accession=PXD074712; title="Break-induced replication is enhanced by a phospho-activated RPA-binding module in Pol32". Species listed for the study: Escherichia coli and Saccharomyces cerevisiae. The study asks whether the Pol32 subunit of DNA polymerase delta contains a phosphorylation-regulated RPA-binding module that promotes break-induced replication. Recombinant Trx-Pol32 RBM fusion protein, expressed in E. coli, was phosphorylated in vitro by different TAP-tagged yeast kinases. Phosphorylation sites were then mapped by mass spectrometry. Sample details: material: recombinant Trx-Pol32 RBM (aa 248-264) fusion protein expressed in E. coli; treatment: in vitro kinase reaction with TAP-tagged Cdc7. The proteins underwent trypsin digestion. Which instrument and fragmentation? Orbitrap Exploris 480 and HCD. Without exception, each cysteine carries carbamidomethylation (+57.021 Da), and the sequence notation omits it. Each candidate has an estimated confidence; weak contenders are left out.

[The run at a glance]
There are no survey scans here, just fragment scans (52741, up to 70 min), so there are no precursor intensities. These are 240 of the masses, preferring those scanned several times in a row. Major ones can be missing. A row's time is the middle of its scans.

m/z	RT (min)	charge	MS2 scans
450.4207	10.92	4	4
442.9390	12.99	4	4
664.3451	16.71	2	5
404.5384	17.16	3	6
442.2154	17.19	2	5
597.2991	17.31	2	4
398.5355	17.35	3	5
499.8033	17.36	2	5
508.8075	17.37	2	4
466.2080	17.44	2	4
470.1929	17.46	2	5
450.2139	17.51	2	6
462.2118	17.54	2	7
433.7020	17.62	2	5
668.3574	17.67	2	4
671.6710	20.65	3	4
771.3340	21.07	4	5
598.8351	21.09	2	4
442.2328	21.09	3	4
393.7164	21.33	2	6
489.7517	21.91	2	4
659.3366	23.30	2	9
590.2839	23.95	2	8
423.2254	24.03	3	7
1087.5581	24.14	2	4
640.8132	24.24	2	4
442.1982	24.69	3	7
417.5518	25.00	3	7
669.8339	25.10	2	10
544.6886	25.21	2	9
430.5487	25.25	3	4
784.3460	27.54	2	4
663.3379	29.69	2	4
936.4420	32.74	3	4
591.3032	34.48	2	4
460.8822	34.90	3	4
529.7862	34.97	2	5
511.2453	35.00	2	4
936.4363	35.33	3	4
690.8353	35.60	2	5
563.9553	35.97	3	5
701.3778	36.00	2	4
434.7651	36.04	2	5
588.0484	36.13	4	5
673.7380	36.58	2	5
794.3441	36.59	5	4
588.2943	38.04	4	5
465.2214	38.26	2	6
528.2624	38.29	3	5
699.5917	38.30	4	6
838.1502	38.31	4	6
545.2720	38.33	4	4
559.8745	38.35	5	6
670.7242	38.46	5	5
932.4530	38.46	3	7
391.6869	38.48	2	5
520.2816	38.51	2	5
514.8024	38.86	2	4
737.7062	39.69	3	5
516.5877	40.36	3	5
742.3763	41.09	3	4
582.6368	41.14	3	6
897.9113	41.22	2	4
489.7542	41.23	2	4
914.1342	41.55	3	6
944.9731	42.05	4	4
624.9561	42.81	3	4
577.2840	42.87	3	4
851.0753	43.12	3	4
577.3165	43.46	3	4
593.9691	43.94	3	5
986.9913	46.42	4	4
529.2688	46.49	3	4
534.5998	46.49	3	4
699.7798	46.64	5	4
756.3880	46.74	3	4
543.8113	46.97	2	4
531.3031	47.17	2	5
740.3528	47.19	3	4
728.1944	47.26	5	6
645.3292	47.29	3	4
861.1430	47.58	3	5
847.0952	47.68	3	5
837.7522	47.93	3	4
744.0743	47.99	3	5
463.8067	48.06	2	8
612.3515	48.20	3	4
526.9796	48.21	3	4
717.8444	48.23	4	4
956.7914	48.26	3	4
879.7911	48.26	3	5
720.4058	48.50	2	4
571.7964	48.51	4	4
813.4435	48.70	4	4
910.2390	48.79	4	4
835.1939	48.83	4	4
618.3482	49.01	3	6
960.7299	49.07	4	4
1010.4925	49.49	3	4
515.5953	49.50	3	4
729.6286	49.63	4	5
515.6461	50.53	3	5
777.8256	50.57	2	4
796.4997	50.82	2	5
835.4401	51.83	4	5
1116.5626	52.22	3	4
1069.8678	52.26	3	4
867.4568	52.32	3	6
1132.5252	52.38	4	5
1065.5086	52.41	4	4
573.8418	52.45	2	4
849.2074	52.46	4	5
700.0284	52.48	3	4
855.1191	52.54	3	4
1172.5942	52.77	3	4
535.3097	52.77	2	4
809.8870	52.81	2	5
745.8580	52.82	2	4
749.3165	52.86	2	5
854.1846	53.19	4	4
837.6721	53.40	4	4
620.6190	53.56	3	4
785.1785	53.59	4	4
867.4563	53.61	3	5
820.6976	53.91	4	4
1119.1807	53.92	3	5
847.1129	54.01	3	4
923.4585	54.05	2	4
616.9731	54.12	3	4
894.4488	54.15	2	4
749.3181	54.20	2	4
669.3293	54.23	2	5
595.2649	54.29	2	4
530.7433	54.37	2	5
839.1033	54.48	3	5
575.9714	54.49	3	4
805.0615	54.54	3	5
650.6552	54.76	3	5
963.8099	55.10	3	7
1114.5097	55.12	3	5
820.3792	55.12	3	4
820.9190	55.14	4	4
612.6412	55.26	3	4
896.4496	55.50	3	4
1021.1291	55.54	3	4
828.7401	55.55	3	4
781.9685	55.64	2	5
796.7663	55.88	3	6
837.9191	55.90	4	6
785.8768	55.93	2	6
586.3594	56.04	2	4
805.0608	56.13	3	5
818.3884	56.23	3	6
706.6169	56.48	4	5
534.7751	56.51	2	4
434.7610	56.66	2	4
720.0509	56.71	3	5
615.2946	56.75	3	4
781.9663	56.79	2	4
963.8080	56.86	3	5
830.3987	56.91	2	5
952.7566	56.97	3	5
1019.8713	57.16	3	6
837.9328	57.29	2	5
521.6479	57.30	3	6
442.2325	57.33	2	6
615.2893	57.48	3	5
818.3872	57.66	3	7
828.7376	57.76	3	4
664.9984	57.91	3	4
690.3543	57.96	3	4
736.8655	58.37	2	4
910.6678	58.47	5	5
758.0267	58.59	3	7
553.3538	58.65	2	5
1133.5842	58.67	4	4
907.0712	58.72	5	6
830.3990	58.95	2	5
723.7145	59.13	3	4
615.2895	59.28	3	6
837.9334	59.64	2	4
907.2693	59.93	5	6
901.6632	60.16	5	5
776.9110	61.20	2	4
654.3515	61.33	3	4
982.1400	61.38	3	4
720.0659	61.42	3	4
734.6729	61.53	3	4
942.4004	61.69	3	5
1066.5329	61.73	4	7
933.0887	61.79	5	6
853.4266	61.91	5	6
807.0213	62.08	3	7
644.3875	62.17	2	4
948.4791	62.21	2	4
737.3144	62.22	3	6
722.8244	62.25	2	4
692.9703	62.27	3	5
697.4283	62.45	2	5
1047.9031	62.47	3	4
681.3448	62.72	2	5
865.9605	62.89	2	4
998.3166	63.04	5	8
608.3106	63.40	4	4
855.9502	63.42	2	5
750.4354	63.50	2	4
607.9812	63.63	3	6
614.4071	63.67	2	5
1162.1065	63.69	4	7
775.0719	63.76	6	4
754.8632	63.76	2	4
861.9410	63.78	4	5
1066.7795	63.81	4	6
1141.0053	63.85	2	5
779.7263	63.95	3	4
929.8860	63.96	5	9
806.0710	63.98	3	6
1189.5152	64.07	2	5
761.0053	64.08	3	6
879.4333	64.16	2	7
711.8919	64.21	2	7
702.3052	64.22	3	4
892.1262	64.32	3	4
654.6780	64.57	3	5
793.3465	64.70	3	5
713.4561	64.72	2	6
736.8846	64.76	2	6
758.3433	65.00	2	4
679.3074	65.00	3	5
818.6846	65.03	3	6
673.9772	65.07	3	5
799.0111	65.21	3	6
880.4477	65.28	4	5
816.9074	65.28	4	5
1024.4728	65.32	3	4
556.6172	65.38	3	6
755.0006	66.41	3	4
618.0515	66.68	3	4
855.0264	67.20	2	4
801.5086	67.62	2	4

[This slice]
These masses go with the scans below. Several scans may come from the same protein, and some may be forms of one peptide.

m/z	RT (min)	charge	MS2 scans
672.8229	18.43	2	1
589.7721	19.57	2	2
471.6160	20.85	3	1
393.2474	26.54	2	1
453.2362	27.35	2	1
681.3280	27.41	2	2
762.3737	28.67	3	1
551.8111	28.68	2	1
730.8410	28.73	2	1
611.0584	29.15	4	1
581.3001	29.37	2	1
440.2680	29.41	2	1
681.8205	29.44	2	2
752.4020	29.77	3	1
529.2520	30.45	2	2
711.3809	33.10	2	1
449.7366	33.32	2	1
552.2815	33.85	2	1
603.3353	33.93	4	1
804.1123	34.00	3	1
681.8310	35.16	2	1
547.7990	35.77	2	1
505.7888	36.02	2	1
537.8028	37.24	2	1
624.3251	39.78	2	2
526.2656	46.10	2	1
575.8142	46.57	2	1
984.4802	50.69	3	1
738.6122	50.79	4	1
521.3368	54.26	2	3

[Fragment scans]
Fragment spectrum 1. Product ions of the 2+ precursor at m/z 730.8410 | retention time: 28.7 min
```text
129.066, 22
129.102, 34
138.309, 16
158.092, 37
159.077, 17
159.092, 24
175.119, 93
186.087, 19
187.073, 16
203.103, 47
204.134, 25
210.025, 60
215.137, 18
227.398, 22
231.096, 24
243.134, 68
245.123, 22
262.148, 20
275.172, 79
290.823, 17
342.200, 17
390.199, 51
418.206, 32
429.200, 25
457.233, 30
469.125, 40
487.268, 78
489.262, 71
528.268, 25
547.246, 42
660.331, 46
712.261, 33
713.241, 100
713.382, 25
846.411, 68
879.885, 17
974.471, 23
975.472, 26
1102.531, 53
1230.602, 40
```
Assigned peaks: 175.12 y(1) +R, 418.21 y(3) +EN, 547.25 y(4) +E, 660.33 y(5) +L, 846.41 y(6) +W, 974.47 y(7) +Q, 1102.53 y(9) +GA, 1230.60 y(10) +Q, 231.10 b(2) +TE, 158.09 y(1)-NH3, 203.10 a(2), 159.09 imm. W, 975.47 y(7) isotope
Best match: TEQGAQWLEENR, probability 0.99

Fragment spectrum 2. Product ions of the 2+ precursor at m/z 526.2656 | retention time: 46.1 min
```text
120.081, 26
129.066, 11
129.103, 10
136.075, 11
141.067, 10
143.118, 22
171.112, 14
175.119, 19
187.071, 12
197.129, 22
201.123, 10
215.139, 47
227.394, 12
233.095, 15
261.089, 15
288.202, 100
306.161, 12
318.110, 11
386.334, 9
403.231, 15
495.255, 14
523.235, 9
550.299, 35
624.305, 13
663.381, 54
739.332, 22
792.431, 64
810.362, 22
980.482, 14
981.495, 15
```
Assigned peaks: 175.12 y(1) +R, 288.20 y(2) +L, 403.23 y(3) +D, 550.30 y(4) +F, 663.38 y(5) +L, 792.43 y(6) +E, 980.48 y(8) +GM, 129.07 b(2) +AG, 233.10 int ME-CO, 261.09 int ME, 318.11 int GME, 120.08 imm. F
Best match: AGMELFDLR, probability 0.99

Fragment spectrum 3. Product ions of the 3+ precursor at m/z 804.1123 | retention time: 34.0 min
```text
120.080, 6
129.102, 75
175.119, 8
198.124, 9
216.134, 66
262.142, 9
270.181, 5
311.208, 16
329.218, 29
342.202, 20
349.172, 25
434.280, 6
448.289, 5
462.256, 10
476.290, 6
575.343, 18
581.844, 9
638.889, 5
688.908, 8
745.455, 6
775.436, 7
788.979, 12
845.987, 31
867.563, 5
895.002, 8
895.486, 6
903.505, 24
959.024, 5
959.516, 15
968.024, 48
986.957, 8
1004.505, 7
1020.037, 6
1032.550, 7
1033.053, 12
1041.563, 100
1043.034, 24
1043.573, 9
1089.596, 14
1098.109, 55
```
Assigned peaks: 175.12 y(1) +R, 867.56 y(7), 434.28 y(7) 2+, 581.84 y(10) 2+ +GHT, 688.91 y(12) 2+ +TI, 745.46 y(13) 2+ +L, 788.98 y(14) 2+ +S, 845.99 y(15) 2+ +N, 903.51 y(16) 2+ +D, 968.02 y(17) 2+ +E, 1041.56 y(18) 2+ +F, 1098.11 y(19) 2+ +I, 216.13 b(2) +SK, 329.22 b(3) +I, 476.29 b(4) +F, 895.00 y(16)-NH3 2+, 959.02 y(17)-H2O 2+, 959.52 y(17)-NH3 2+, 1032.55 y(18)-H2O 2+, 1033.05 y(18)-NH3 2+, 1089.60 y(19)-NH3 2+, 198.12 b(2)-H2O, 311.21 b(3)-H2O, 448.29 a(4), 120.08 imm. F
Best match: SKIFEDNSLTIGHTPLVRLNR, probability 0.99

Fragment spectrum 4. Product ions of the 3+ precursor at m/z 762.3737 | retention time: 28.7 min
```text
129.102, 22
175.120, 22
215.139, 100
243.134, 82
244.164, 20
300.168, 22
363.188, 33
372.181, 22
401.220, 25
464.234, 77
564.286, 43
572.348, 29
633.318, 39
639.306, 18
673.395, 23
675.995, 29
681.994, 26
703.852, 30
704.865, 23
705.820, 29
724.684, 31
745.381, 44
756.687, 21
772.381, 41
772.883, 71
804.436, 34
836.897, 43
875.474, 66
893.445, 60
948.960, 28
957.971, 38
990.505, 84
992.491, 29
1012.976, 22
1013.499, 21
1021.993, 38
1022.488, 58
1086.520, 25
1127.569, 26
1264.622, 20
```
Assigned peaks: 175.12 y(1) +R, 572.35 y(5), 673.40 y(6) +T, 804.44 y(7) +M, 875.47 y(8) +A, 990.51 y(9) +D, 1127.57 y(10) +H, 564.29 y(10) 2+, 1264.62 y(11) +H, 703.85 y(13) 2+ +AA, 772.38 y(14) 2+ +H, 836.90 y(15) 2+ +E, 893.45 y(16) 2+ +L, 1021.99 y(18) 2+ +EQ, 1086.52 y(19) 2+ +E, 724.68 y(19) 3+, 243.13 b(2) +LE, 372.18 b(3) +E, 705.82 b(12) 2+, 948.96 y(17)-NH3 2+, 1012.98 y(18)-H2O 2+, 1013.50 y(18)-NH3 2+, 639.31 b(11)-H2O 2+, 215.14 a(2), 756.69 precursor-NH3 3+, 772.88 y(14) 2+ isotope, 1022.49 y(18) 2+ isotope
Best match: LEEQLEHAAHHDAMTGLLNR, probability 0.99

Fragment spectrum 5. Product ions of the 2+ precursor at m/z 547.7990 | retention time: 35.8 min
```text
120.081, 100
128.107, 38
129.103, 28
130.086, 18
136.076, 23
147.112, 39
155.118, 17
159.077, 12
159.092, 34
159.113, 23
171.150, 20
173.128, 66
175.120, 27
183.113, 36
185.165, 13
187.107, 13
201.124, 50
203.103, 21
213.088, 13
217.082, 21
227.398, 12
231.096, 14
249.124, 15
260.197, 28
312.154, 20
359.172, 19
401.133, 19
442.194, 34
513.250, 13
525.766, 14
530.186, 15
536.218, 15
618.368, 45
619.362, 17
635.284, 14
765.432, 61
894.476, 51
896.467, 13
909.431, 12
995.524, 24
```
Assigned peaks: 147.11 y(1) +K, 260.20 y(2) +I, 618.37 y(6), 765.43 y(7) +F, 894.48 y(8) +E, 995.52 y(9) +T, 201.12 b(2) +VT, 129.10 y(1)-H2O, 130.09 y(1)-NH3, 183.11 b(2)-H2O, 312.15 b(3)-H2O, 173.13 a(2), 203.10 int TE-CO, 213.09 int TE-H2O, 231.10 int TE, 359.17 int GAMV, 120.08 imm. F
Best match: VTEFGAMVIK, probability 0.99

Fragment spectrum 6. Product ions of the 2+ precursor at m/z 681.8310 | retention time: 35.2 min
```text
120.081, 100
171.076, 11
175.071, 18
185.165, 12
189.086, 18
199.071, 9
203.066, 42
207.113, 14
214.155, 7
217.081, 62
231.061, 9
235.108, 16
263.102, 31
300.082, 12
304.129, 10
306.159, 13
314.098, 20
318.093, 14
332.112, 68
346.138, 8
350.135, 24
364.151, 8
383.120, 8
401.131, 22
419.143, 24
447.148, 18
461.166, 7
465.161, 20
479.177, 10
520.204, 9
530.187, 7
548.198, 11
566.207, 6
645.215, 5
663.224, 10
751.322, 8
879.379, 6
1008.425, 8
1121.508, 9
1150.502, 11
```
Assigned peaks: 306.16 y(2) +MR, 751.32 y(6), 879.38 y(7) +Q, 1008.43 y(8) +E, 1121.51 y(9) +L, 214.16 a(2)
Best match: QLLEQMQADMR, probability 0.90

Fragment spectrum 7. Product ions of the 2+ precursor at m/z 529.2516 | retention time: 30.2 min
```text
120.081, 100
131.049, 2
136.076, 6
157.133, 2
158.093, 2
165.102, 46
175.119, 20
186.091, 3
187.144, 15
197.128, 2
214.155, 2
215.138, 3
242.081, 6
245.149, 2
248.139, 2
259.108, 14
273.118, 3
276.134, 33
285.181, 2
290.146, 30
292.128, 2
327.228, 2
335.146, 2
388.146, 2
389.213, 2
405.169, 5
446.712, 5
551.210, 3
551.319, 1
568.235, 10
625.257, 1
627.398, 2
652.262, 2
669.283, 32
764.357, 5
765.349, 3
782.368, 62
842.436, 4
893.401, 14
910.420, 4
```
Assigned peaks: 175.12 y(1) +R, 290.15 y(2) +D, 405.17 y(3) +D, 568.24 y(4) +Y, 669.28 y(5) +T, 335.15 y(5) 2+, 782.37 y(6) +L, 910.42 y(7) +Q, 276.13 b(2) +FQ, 158.09 y(1)-NH3, 273.12 y(2)-NH3, 388.15 y(3)-NH3, 551.21 y(4)-NH3, 652.26 y(5)-NH3, 764.36 y(6)-H2O, 893.40 y(7)-NH3, 446.71 y(7)-H2O 2+, 259.11 b(2)-NH3, 248.14 a(2), 187.14 int LT-CO, 197.13 int LT-H2O, 215.14 int LT, 120.08 imm. F, 136.08 imm. Y
Best match: FQLTYDDR, probability 0.99

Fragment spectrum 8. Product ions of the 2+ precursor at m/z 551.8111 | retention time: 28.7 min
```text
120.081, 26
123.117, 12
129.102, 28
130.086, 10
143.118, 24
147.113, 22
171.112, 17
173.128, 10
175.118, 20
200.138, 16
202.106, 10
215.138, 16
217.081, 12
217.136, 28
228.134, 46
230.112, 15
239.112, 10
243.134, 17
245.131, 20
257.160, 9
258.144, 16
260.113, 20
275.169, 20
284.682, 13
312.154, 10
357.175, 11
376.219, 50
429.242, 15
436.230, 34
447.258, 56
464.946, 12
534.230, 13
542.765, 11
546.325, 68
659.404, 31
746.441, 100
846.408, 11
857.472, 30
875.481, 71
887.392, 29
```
Assigned peaks: 147.11 y(1) +K, 275.17 y(2) +Q, 376.22 y(3) +T, 447.26 y(4) +A, 546.33 y(5) +V, 659.40 y(6) +I, 746.44 y(7) +S, 875.48 y(8) +E, 228.13 b(3) +GGI, 357.18 b(4) +E, 129.10 y(1)-H2O, 130.09 y(1)-NH3, 257.16 y(2)-H2O, 258.14 y(2)-NH3, 429.24 y(4)-H2O, 857.47 y(8)-H2O, 200.14 a(3), 143.12 int GI-CO, 171.11 int GI, 215.14 int IE-CO, 217.08 int ES, 230.11 int TQ, 243.13 int IE
Best match: GGIESIVATQK, probability 0.99

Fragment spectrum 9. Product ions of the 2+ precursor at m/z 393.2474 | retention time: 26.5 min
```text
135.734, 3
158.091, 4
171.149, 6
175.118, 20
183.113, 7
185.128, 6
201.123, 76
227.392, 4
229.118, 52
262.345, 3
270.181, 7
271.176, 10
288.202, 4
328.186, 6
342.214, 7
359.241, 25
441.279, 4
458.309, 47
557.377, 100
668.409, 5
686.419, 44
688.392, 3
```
Assigned peaks: 175.12 y(1) +R, 288.20 y(2) +I, 458.31 y(4) +GL, 557.38 y(5) +V, 229.12 b(2) +LD, 328.19 b(3) +V, 158.09 y(1)-NH3, 271.18 y(2)-NH3, 441.28 y(4)-NH3, 201.12 a(2), 270.18 int VGL
Best match: LDVGLIR, probability 0.90

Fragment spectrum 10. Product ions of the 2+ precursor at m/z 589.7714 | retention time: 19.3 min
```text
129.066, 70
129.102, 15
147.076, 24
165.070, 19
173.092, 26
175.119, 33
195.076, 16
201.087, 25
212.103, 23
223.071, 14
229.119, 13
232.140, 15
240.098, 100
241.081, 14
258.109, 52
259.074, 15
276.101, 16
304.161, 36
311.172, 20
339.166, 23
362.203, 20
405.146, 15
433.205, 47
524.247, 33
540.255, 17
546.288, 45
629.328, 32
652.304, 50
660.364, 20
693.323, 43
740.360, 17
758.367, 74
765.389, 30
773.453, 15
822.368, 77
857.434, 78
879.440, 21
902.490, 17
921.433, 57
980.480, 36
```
Assigned peaks: 175.12 y(1) +R, 304.16 y(2) +E, 433.21 y(3) +E, 546.29 y(4) +I, 693.32 y(5) +M[+15.9949], 822.37 y(6) +E, 921.43 y(7) +V, 258.11 b(2) +EQ, 629.33 y(5)-CH4SO, 758.37 y(6)-CH4SO, 857.43 y(7)-CH4SO, 240.10 b(2)-H2O, 241.08 b(2)-NH3, 339.17 b(3)-H2O, 229.12 int VE
Best match: EQVEM[+15.9949]IEER, probability 0.99
Apparently also in the isolation window: M[+15.9949]QELAQVSQK, 2+, precursor 589.30. Ions: 276.10 b(2), 362.20 y(3), 405.15 b(3), 660.36 y(6), 773.45 y(7), 902.49 y(8)

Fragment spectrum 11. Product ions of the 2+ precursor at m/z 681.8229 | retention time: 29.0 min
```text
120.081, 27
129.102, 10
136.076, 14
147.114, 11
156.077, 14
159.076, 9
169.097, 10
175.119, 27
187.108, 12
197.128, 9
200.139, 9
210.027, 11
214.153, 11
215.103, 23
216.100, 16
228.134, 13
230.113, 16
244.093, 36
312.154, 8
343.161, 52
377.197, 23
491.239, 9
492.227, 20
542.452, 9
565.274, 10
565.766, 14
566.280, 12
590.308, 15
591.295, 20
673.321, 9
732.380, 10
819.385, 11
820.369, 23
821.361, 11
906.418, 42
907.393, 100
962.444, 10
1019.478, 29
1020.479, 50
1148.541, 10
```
Assigned peaks: 175.12 y(1) +R, 377.20 y(3) +AM, 492.23 y(4) +N[+0.9840], 591.30 y(5) +V, 820.37 y(7) +ND, 907.39 y(8) +S, 1020.48 y(9) +L, 1148.54 y(10) +Q, 215.10 b(2) +VD, 343.16 b(3) +Q, 565.77 y(10)-H2O 2+, 187.11 a(2), 216.10 int DQ-CO, 244.09 int DQ
Best match: VDQLSNDVN[+0.9840]AMR, probability 0.55; or VDQLSN[+0.9840]DVNAMR, probability 0.30

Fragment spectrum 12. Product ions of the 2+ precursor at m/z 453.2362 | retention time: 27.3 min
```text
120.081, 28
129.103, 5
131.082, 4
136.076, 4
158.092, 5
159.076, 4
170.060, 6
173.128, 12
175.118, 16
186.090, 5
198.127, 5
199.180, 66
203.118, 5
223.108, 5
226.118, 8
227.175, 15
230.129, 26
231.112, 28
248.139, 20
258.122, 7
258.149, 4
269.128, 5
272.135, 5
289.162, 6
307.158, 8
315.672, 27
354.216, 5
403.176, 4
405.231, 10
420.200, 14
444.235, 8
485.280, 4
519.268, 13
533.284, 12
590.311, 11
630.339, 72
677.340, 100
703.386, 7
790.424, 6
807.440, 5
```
Assigned peaks: 175.12 y(1) +R, 405.23 y(3) +MV, 533.28 y(4) +Q, 630.34 y(5) +P, 315.67 y(5) 2+, 158.09 y(1)-NH3, 307.16 y(5)-NH3 2+, 258.12 b(2)-H2O, 248.14 a(2), 444.24 precursor-H2O 2+, 120.08 imm. F
Best match: QFPQMVR, probability 0.98

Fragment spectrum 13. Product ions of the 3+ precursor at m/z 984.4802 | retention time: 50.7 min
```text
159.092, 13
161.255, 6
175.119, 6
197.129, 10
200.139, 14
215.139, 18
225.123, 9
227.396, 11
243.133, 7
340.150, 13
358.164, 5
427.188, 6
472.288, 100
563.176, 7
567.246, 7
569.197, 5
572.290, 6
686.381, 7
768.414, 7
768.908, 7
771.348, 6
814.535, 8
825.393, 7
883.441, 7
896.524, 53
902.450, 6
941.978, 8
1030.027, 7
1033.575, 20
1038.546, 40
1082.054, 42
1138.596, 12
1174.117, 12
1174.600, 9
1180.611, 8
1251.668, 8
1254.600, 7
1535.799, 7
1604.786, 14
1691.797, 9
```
Assigned peaks: 175.12 y(1) +R, 472.29 y(4) +PLS, 686.38 y(6) +VD, 896.52 y(8) +PI, 1033.58 y(9) +H, 1251.67 y(11) +AF, 1535.80 y(13) +HF, 768.41 y(13) 2+, 1038.55 y(18) 2+, 1082.05 y(19) 2+ +S, 1138.60 y(20) 2+ +L, 1174.12 y(21) 2+ +A, 243.13 b(2) +EL, 358.16 b(3) +D, 1030.03 y(18)-NH3 2+, 225.12 b(2)-H2O, 340.15 b(3)-H2O, 427.19 b(4)-H2O, 771.35 b(7)-H2O, 215.14 a(2)
Best match: ELDSCALSPTINDHFAFHPIVDPLSR, probability 0.99

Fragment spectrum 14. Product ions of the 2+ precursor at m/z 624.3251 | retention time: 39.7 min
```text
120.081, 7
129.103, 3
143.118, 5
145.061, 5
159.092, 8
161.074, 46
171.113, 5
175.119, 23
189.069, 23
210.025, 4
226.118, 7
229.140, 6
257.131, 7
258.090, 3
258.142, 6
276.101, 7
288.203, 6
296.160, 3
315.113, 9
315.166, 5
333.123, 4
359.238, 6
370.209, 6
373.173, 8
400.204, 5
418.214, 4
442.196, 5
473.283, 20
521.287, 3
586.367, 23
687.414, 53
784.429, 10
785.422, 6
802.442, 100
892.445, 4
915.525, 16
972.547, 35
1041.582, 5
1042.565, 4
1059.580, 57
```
Assigned peaks: 175.12 y(1) +R, 288.20 y(2) +L, 359.24 y(3) +A, 473.28 y(4) +N, 586.37 y(5) +L, 687.41 y(6) +T, 802.44 y(7) +D, 915.53 y(8) +L, 972.55 y(9) +G, 1059.58 y(10) +S, 189.07 b(2) +GM, 276.10 b(3) +S, 333.12 b(4) +G, 784.43 y(7)-H2O, 785.42 y(7)-NH3, 521.29 y(10)-H2O 2+, 258.09 b(3)-H2O, 315.11 b(4)-H2O, 161.07 a(2), 143.12 int GL-CO, 145.06 int SG, 171.11 int GL, 258.14 int SGL, 373.17 int SGLD
Best match: GMSGLDTLNALR, probability 0.99

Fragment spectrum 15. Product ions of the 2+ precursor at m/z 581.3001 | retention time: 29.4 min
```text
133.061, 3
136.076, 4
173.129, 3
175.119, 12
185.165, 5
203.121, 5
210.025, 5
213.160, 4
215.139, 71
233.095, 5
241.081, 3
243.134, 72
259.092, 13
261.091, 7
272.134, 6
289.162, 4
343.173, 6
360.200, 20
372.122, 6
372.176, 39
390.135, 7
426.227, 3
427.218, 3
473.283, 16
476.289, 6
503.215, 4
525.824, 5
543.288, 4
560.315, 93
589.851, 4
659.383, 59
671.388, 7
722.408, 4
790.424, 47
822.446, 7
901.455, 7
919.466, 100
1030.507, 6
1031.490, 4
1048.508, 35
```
Assigned peaks: 175.12 y(1) +R, 289.16 y(2) +N, 360.20 y(3) +A, 473.28 y(4) +I, 560.32 y(5) +S, 659.38 y(6) +V, 790.42 y(7) +M, 919.47 y(8) +E, 1048.51 y(9) +E, 243.13 b(2) +IE, 372.18 b(3) +E, 503.22 b(4) +M, 272.13 y(2)-NH3, 343.17 y(3)-NH3, 543.29 y(5)-NH3, 901.46 y(8)-H2O, 1030.51 y(9)-H2O, 1031.49 y(9)-NH3, 215.14 a(2), 233.10 int EM-CO, 241.08 int EE-H2O, 259.09 int EE, 261.09 int EM, 372.12 int EEM-H2O, 390.14 int EEM
Best match: IEEMVSIANR, probability 0.99

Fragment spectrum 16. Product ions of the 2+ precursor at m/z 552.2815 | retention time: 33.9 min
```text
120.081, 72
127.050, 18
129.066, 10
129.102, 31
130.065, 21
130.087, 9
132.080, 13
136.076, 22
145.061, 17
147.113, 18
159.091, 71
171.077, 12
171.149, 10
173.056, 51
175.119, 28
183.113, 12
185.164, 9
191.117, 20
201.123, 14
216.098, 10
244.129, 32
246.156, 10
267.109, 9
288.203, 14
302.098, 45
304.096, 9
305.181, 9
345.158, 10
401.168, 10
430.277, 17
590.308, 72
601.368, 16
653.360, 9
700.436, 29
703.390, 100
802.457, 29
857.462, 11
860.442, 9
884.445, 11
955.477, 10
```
Assigned peaks: 175.12 y(1) +R, 246.16 y(2) +A, 430.28 y(4) +AL, 590.31 y(5) +C, 703.39 y(6) +L, 802.46 y(7) +V, 173.06 b(2) +GD, 302.10 b(3) +E, 401.17 b(4) +V, 145.06 a(2), 345.16 int LCA
Best match: GDEVLCALAR, probability 0.99

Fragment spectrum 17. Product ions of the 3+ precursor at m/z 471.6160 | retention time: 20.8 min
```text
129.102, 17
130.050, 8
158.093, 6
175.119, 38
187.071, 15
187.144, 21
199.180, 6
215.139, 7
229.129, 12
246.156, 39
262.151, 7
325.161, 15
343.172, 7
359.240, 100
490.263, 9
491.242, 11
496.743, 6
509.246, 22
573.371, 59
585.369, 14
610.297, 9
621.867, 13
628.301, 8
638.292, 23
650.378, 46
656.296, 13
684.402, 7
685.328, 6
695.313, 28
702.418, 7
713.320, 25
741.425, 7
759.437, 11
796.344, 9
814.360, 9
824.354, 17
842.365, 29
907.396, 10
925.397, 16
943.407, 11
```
Assigned peaks: 175.12 y(1) +R, 262.15 y(2) +S, 490.26 y(4) +VE, 621.87 y(11) 2+, 650.38 y(12) 2+ +G, 158.09 y(1)-NH3
Best match: IGNGRILAKVESR, probability 0.90
Apparently also in the isolation window: EGRPSEGETLIAR, 3+, precursor 472.25. Ions: 187.07 b(2), 246.16 y(2), 343.17 b(3), 359.24 y(3), 573.37 y(5), 656.30 b(6), 702.42 y(6), 713.32 b(7), 759.44 y(7), 842.37 b(8), 943.41 b(9)

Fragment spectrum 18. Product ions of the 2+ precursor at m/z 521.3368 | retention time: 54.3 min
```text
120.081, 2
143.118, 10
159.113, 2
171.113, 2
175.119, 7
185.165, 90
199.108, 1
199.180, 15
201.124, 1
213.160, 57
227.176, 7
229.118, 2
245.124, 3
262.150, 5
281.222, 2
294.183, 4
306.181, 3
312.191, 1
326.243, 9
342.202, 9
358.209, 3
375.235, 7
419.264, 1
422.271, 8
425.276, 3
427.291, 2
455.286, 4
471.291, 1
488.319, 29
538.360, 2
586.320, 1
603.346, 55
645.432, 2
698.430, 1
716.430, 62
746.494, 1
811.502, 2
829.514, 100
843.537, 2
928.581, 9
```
Assigned peaks: 175.12 y(1) +R, 262.15 y(2) +S, 375.24 y(3) +L, 488.32 y(4) +I, 603.35 y(5) +D, 716.43 y(6) +L, 829.51 y(7) +I, 928.58 y(8) +V, 213.16 b(2) +LV, 326.24 b(3) +I, 245.12 y(2)-NH3, 358.21 y(3)-NH3, 471.29 y(4)-NH3, 586.32 y(5)-NH3, 811.50 y(7)-H2O, 185.17 a(2), 199.18 int IL-CO, 201.12 int LS, 227.18 int IL, 229.12 int LD, 342.20 int ILD, 455.29 int ILDI
Best match: LVILDILSR, probability 0.99

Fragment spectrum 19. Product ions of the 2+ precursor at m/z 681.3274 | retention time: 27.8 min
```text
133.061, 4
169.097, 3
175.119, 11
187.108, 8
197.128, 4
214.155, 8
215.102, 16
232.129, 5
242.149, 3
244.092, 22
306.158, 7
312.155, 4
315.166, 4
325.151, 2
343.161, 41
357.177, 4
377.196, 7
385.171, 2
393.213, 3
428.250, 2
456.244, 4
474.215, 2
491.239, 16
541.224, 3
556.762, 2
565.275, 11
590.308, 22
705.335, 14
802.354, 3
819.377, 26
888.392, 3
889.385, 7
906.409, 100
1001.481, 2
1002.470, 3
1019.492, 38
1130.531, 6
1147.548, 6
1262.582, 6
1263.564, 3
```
Assigned peaks: 175.12 y(1) +R, 306.16 y(2) +M, 377.20 y(3) +A, 491.24 y(4) +N, 590.31 y(5) +V, 705.34 y(6) +D, 819.38 y(7) +N, 906.41 y(8) +S, 1019.49 y(9) +L, 1147.55 y(10) +Q, 1262.58 y(11) +D, 215.10 b(2) +VD, 343.16 b(3) +Q, 456.24 b(4) +L, 474.22 y(4)-NH3, 802.35 y(7)-NH3, 888.39 y(8)-H2O, 889.39 y(8)-NH3, 1001.48 y(9)-H2O, 1002.47 y(9)-NH3, 1130.53 y(10)-NH3, 565.28 y(10)-H2O 2+, 325.15 b(3)-H2O, 187.11 a(2), 315.17 a(3), 428.25 a(4), 214.16 int QL-CO, 242.15 int QL, 244.09 int DQ, 357.18 int DQL
Best match: VDQLSNDVNAMR, probability 0.99

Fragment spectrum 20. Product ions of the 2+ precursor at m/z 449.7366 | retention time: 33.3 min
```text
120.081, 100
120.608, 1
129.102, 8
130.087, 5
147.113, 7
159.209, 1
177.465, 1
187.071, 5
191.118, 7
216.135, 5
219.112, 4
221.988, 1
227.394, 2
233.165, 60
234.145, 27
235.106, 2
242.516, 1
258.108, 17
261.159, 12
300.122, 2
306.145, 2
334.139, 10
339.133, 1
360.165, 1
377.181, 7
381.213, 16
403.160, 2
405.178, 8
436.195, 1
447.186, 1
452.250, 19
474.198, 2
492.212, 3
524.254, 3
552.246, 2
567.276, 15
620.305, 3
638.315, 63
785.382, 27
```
Assigned peaks: 147.11 y(1) +K, 234.15 y(2) +S, 381.21 y(3) +F, 452.25 y(4) +A, 567.28 y(5) +D, 638.32 y(6) +A, 785.38 y(7) +F, 261.16 b(2) +LF, 129.10 y(1)-H2O, 130.09 y(1)-NH3, 216.14 y(2)-H2O, 620.31 y(6)-H2O, 233.17 a(2), 187.07 int AD, 191.12 int FA-CO, 219.11 int FA, 235.11 int FS, 258.11 int ADA, 306.15 int AFS, 334.14 int FAD, 405.18 int FADA, 120.08 imm. F
Best match: LFADAFSK, probability 0.99

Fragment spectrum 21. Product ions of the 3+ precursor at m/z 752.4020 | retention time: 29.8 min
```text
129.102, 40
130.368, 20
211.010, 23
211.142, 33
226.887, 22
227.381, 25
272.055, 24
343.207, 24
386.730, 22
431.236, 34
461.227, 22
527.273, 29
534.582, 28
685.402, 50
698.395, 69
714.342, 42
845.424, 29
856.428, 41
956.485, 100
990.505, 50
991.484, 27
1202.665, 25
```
Assigned peaks: 431.24 y(3) +HFK, 698.40 y(6) +PGL, 990.51 y(8) +YE, 1202.67 y(10) +LV, 714.34 b(6), 956.49 b(8) +NK, 527.27 b(9) 2+ +P, 856.43 b(15) 2+, 129.10 y(1)-H2O, 211.14 int PL
Best match: VLRDDDNKPLVYEPGLHFK, probability 0.90

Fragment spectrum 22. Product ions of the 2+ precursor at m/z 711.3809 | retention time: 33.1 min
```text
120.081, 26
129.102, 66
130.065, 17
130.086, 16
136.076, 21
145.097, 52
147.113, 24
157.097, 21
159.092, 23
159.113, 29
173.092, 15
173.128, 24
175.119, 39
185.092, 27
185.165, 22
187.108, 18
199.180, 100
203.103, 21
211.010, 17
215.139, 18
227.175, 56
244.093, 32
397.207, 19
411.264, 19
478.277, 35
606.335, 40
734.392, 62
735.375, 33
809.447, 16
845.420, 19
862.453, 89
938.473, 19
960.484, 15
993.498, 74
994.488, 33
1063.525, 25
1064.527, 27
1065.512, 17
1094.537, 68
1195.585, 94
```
Assigned peaks: 175.12 y(1) +R, 478.28 y(4) +GFV, 606.34 y(5) +Q, 734.39 y(6) +Q, 862.45 y(7) +Q, 993.50 y(8) +M, 1094.54 y(9) +T, 1195.59 y(10) +T, 227.18 b(2) +LL, 845.42 y(7)-NH3, 411.26 b(4)-H2O, 199.18 a(2), 185.09 int TT-H2O, 203.10 int TT, 215.14 int LT, 120.08 imm. F
Best match: LLTTMQQQGFVR, probability 0.99

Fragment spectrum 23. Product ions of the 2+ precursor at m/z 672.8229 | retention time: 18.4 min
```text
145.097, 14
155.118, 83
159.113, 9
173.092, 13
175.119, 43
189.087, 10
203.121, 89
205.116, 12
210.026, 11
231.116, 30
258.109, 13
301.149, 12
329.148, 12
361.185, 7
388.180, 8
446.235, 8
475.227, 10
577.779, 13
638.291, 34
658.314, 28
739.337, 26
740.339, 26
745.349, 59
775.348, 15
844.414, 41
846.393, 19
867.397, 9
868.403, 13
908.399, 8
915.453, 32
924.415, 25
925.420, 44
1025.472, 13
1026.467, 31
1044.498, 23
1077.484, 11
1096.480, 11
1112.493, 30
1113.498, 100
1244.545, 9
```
Assigned peaks: 175.12 y(1) +R, 446.24 y(4) +EAA, 658.31 y(6) +PD, 745.35 y(7) +S, 844.41 y(8) +V, 915.45 y(9) +A, 1044.50 y(10) +E, 173.09 b(2) +TA, 301.15 b(3) +Q, 577.78 y(11)-H2O 2+, 145.10 a(2), 329.15 int AQE
Best match: TAQEAVSPDEAAR, probability 0.99
Apparently also in the isolation window: VMSTGQTYNADR, 2+, precursor 671.81. Ions: 231.12 b(2), 361.19 y(3), 475.23 y(4), 638.29 y(5), 739.34 y(6), 867.40 y(7), 924.42 y(8), 1112.49 y(10)

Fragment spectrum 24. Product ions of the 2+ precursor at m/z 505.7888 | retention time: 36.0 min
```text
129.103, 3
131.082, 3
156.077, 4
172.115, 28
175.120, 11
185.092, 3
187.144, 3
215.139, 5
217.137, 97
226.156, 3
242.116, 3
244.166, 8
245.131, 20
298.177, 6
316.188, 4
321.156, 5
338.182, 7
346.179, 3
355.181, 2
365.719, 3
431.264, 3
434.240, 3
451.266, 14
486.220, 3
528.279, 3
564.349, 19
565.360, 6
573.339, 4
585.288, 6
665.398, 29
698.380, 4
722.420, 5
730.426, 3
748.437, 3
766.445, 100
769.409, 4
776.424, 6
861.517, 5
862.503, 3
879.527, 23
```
Assigned peaks: 175.12 y(1) +R, 338.18 y(2) +Y, 451.27 y(3) +I, 564.35 y(4) +L, 665.40 y(5) +T, 766.45 y(6) +T, 879.53 y(7) +L, 245.13 b(2) +ML, 346.18 b(3) +T, 321.16 y(2)-NH3, 434.24 y(3)-NH3, 748.44 y(6)-H2O, 861.52 y(7)-H2O, 862.50 y(7)-NH3, 431.26 y(7)-H2O 2+, 217.14 a(2), 187.14 int LT-CO, 215.14 int LT, 298.18 int LTT-H2O, 316.19 int LTT
Best match: MLTTLIYR, probability 0.99

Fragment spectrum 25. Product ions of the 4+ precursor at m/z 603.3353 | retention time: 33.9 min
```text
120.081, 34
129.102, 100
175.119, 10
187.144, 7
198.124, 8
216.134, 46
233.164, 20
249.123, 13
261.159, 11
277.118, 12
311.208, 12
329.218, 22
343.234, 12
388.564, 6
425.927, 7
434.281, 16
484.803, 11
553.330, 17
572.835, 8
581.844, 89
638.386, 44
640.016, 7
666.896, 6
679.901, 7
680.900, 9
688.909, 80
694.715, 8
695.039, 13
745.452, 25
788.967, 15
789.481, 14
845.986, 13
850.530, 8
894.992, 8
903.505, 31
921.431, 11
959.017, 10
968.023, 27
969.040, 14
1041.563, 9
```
The same neutral mass as scan 3, in a different charge state and at about the same time. Shared peaks include scan 3's y(10) 2+, y(12) 2+, y(13) 2+, y(14) 2+, y(15) 2+, y(16) 2+, y(17) 2+ and y(18) 2+.
Assigned peaks: 175.12 y(1) +R, 434.28 y(7) 2+, 484.80 y(8) 2+ +T, 553.33 y(9) 2+ +H, 581.84 y(10) 2+ +G, 638.39 y(11) 2+ +I, 425.93 y(11) 3+, 688.91 y(12) 2+ +T, 745.45 y(13) 2+ +L, 788.97 y(14) 2+ +S, 845.99 y(15) 2+ +N, 903.51 y(16) 2+ +D, 968.02 y(17) 2+ +E, 1041.56 y(18) 2+ +F, 694.72 y(18) 3+, 216.13 b(2) +SK, 329.22 b(3) +I, 921.43 b(8), 850.53 y(7)-NH3, 572.84 y(10)-H2O 2+, 679.90 y(12)-H2O 2+, 894.99 y(16)-NH3 2+, 959.02 y(17)-H2O 2+, 198.12 b(2)-H2O, 311.21 b(3)-H2O, 233.16 int IF-CO, 249.12 int FE-CO, 261.16 int IF, 277.12 int FE, 120.08 imm. F
Best match: SKIFEDNSLTIGHTPLVRLNR, probability 0.99

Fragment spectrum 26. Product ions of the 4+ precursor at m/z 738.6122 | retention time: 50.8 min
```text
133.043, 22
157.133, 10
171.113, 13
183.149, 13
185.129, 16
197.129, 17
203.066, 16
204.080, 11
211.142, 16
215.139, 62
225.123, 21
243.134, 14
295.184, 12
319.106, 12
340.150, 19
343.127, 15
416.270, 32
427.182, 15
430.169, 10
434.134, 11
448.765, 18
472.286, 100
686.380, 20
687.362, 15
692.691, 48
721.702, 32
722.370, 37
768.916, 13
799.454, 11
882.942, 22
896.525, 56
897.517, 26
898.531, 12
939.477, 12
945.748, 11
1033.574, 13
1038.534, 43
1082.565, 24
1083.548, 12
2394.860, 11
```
Same neutral mass as scan 13, in a different charge state and at about the same time. Shared peaks include that scan's b(2), y(4), y(6), y(8), y(9) and y(18) 2+.
Assigned peaks: 472.29 y(4), 686.38 y(6) +VD, 896.53 y(8) +PI, 448.77 y(8) 2+, 1033.57 y(9) +H, 882.94 y(15) 2+, 939.48 y(16) 2+ +I, 1038.53 y(18) 2+ +PT, 692.69 y(18) 3+, 721.70 y(19) 3+ +S, 243.13 b(2) +EL, 225.12 b(2)-H2O, 340.15 b(3)-H2O, 427.18 b(4)-H2O, 215.14 a(2), 157.13 int AL-CO, 183.15 int PI-CO, 185.13 int AL, 203.07 int DS, 211.14 int PI, 319.11 int SCA, 434.13 int DSCA, 133.04 imm. C(cam)
Best match: ELDSCALSPTINDHFAFHPIVDPLSR, probability 0.90

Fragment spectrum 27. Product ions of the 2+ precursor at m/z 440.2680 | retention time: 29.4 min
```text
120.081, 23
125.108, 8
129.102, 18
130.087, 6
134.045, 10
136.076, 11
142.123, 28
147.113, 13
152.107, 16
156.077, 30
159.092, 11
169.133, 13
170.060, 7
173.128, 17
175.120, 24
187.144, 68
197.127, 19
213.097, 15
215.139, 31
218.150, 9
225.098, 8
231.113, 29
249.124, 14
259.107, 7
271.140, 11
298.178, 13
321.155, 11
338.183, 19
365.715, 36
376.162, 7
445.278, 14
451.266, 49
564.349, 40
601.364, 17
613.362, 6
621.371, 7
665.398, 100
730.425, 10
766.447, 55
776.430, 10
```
Against scan 24, the neutral mass is about 131.04 Da lighter. The peaks in common include scan 24's y(1), y(2), y(3), y(4), y(5) and y(6). Shifted by that mass: that scan's b(3) to 215.14 (b(2) here).
Assigned peaks: 175.12 y(1) +R, 338.18 y(2) +Y, 451.27 y(3) +I, 564.35 y(4) +L, 665.40 y(5) +T, 766.45 y(6) +T, 215.14 b(2) +LT, 321.16 y(2)-NH3, 197.13 b(2)-H2O, 298.18 b(3)-H2O, 187.14 a(2), 136.08 imm. Y
Best match: LTTLIYR, probability 0.99

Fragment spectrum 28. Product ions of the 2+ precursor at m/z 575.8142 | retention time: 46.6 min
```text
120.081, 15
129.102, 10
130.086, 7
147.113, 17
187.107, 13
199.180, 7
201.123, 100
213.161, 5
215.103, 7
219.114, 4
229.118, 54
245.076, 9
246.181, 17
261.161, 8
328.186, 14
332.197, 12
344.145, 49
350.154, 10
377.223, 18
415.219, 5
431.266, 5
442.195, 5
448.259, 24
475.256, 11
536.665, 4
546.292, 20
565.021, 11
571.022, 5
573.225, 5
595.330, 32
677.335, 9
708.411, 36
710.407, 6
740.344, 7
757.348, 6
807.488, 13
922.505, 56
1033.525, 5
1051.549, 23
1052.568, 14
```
Assigned peaks: 147.11 y(1) +K, 246.18 y(2) +V, 377.22 y(3) +M, 448.26 y(4) +A, 595.33 y(5) +F, 708.41 y(6) +L, 922.51 y(8) +DV, 1051.55 y(9) +E, 229.12 b(2) +VE, 344.15 b(3) +D, 129.10 y(1)-H2O, 130.09 y(1)-NH3, 201.12 a(2), 187.11 int DV-CO, 213.16 int VL, 215.10 int DV, 219.11 int FA, 245.08 int ED, 261.16 int LF, 328.19 int DVL, 332.20 int LFA, 350.15 int FAM, 431.27 int VLFA, 475.26 int DVLF, 120.08 imm. F
Best match: VEDVLFAMVK, probability 0.99

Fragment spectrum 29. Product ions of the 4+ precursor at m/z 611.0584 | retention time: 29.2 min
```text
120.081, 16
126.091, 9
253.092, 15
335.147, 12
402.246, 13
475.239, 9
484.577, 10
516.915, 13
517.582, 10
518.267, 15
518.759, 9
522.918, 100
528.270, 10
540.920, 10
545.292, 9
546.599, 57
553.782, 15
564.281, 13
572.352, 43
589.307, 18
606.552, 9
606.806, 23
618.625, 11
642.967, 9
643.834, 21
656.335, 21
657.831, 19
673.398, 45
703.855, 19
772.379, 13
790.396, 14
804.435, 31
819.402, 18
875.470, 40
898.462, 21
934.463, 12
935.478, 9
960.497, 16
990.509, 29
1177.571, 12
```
Against scan 4, the neutral mass is about 156.11 Da heavier. The peaks in common include that scan's y(5), y(6), y(7), y(8), y(9), y(10) 2+, y(13) 2+ and y(14) 2+.
Assigned peaks: 402.25 y(3) +LNR, 572.35 y(5) +GL, 673.40 y(6) +T, 804.44 y(7) +M, 875.47 y(8) +A, 990.51 y(9) +D, 564.28 y(10) 2+ +H, 703.86 y(13) 2+ +AAH, 772.38 y(14) 2+ +H, 528.27 b(4), 656.34 b(5) +Q, 898.46 b(7) +LE, 518.27 b(8) 2+ +H, 553.78 b(9) 2+ +A, 589.31 b(10) 2+ +A, 657.83 b(11) 2+ +H, 484.58 b(12) 3+ +H, 522.92 b(13) 3+ +D, 819.40 b(14) 2+ +A, 546.60 b(14) 3+, 642.97 b(17) 3+ +MTG, 606.55 precursor-H2O 4+, 606.81 precursor-NH3 4+, 253.09 int HD
Best match: RLEEQLEHAAHHDAMTGLLNR, probability 0.99

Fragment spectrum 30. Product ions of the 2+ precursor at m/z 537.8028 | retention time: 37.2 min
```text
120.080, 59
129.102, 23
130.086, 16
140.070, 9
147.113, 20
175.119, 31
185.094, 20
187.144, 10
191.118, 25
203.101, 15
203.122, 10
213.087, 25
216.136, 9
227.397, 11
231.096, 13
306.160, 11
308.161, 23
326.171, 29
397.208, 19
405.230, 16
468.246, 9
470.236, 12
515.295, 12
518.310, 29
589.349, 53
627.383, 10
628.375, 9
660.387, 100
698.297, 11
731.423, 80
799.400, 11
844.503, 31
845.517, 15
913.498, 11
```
Assigned peaks: 175.12 y(1) +R, 306.16 y(2) +M, 405.23 y(3) +V, 518.31 y(4) +I, 589.35 y(5) +A, 660.39 y(6) +A, 731.42 y(7) +A, 844.50 y(8) +L, 231.10 b(2) +ET, 213.09 b(2)-H2O, 326.17 b(3)-H2O, 397.21 b(4)-H2O, 468.25 b(5)-H2O, 203.10 a(2)
Best match: ETLAAAIVMR, probability 0.99

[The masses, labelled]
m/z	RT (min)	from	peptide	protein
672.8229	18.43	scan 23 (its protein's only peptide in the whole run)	TAQEAVSPDEAAR	mscK (rests on one peptide)
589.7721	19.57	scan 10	EQVEM[+15.9949]IEER	yqjI
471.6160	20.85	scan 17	IGNGRILAKVESR	cysK
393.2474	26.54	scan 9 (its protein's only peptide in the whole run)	LDVGLIR	Uncharacterized protein (A0AAN1AE66) (rests on one peptide)
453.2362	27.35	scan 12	QFPQMVR	ycbX
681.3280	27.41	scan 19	VDQLSNDVNAMR	lpp
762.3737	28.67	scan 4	LEEQLEHAAHHDAMTGLLNR	dgcM
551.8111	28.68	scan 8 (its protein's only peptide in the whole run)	GGIESIVATQK	rph (rests on one peptide)
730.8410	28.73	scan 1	TEQGAQWLEENR	yqjI
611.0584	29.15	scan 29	RLEEQLEHAAHHDAMTGLLNR	dgcM
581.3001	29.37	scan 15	IEEMVSIANR	bluF
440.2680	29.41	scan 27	LTTLIYR	bluF
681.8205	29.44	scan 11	VDQLSNDVN[+0.9840]AMR (site uncertain)	lpp
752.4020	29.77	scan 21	VLRDDDNKPLVYEPGLHFK	hflC
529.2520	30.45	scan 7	FQLTYDDR	bluF
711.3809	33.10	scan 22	LLTTMQQQGFVR	iclR
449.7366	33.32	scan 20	LFADAFSK	hflC
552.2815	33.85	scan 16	GDEVLCALAR	dgcM
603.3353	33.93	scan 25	SKIFEDNSLTIGHTPLVRLNR	cysK
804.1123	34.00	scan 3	SKIFEDNSLTIGHTPLVRLNR	cysK
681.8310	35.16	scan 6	QLLEQMQADMR	ftsN
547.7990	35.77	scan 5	VTEFGAMVIK	iclR
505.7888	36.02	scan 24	MLTTLIYR	bluF
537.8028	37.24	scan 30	ETLAAAIVMR	rlmL
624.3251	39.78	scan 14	GMSGLDTLNALR	narP
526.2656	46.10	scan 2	AGMELFDLR	bluF
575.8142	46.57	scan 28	VEDVLFAMVK	yjbR
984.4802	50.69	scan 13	ELDSCALSPTINDHFAFHPIVDPLSR	bluF
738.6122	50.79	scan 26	ELDSCALSPTINDHFAFHPIVDPLSR	bluF
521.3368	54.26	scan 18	LVILDILSR	yqjI

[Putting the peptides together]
- Scans 1, 10 and 18: 3 peptides of Transcriptional regulator YqjI (yqjI, P64588). These scans cover residues 65-73 and 128-148 of its 207 residues.
- Scans 2, 7, 13, 15, 24, 26 and 27: 6 peptides of Blue light- and temperature-regulated antirepressor BluF (bluF, P75990). These scans cover residues 1-8, 20-29, 90-98, 117-124 and 160-185 of its 403 residues.
- Scans 3, 17 and 25: 2 peptides of Cysteine synthase A (cysK, P0ABK6). These scans cover residues 2-35 of its 323 residues.
- Scans 4, 16 and 29: 3 peptides of Diguanylate cyclase DgcM (dgcM, P77302). These scans cover residues 244-264 and 307-316 of its 410 residues.
- Scans 5 and 22: 2 peptides of Transcriptional repressor IclR (iclR, P16528). These scans cover residues 63-74 and 252-261 of its 274 residues.
- Scans 20 and 21: 2 peptides of Modulator of FtsH protease HflC (hflC, P0ABC5). These scans cover residues 37-55 and 282-289 of its 334 residues.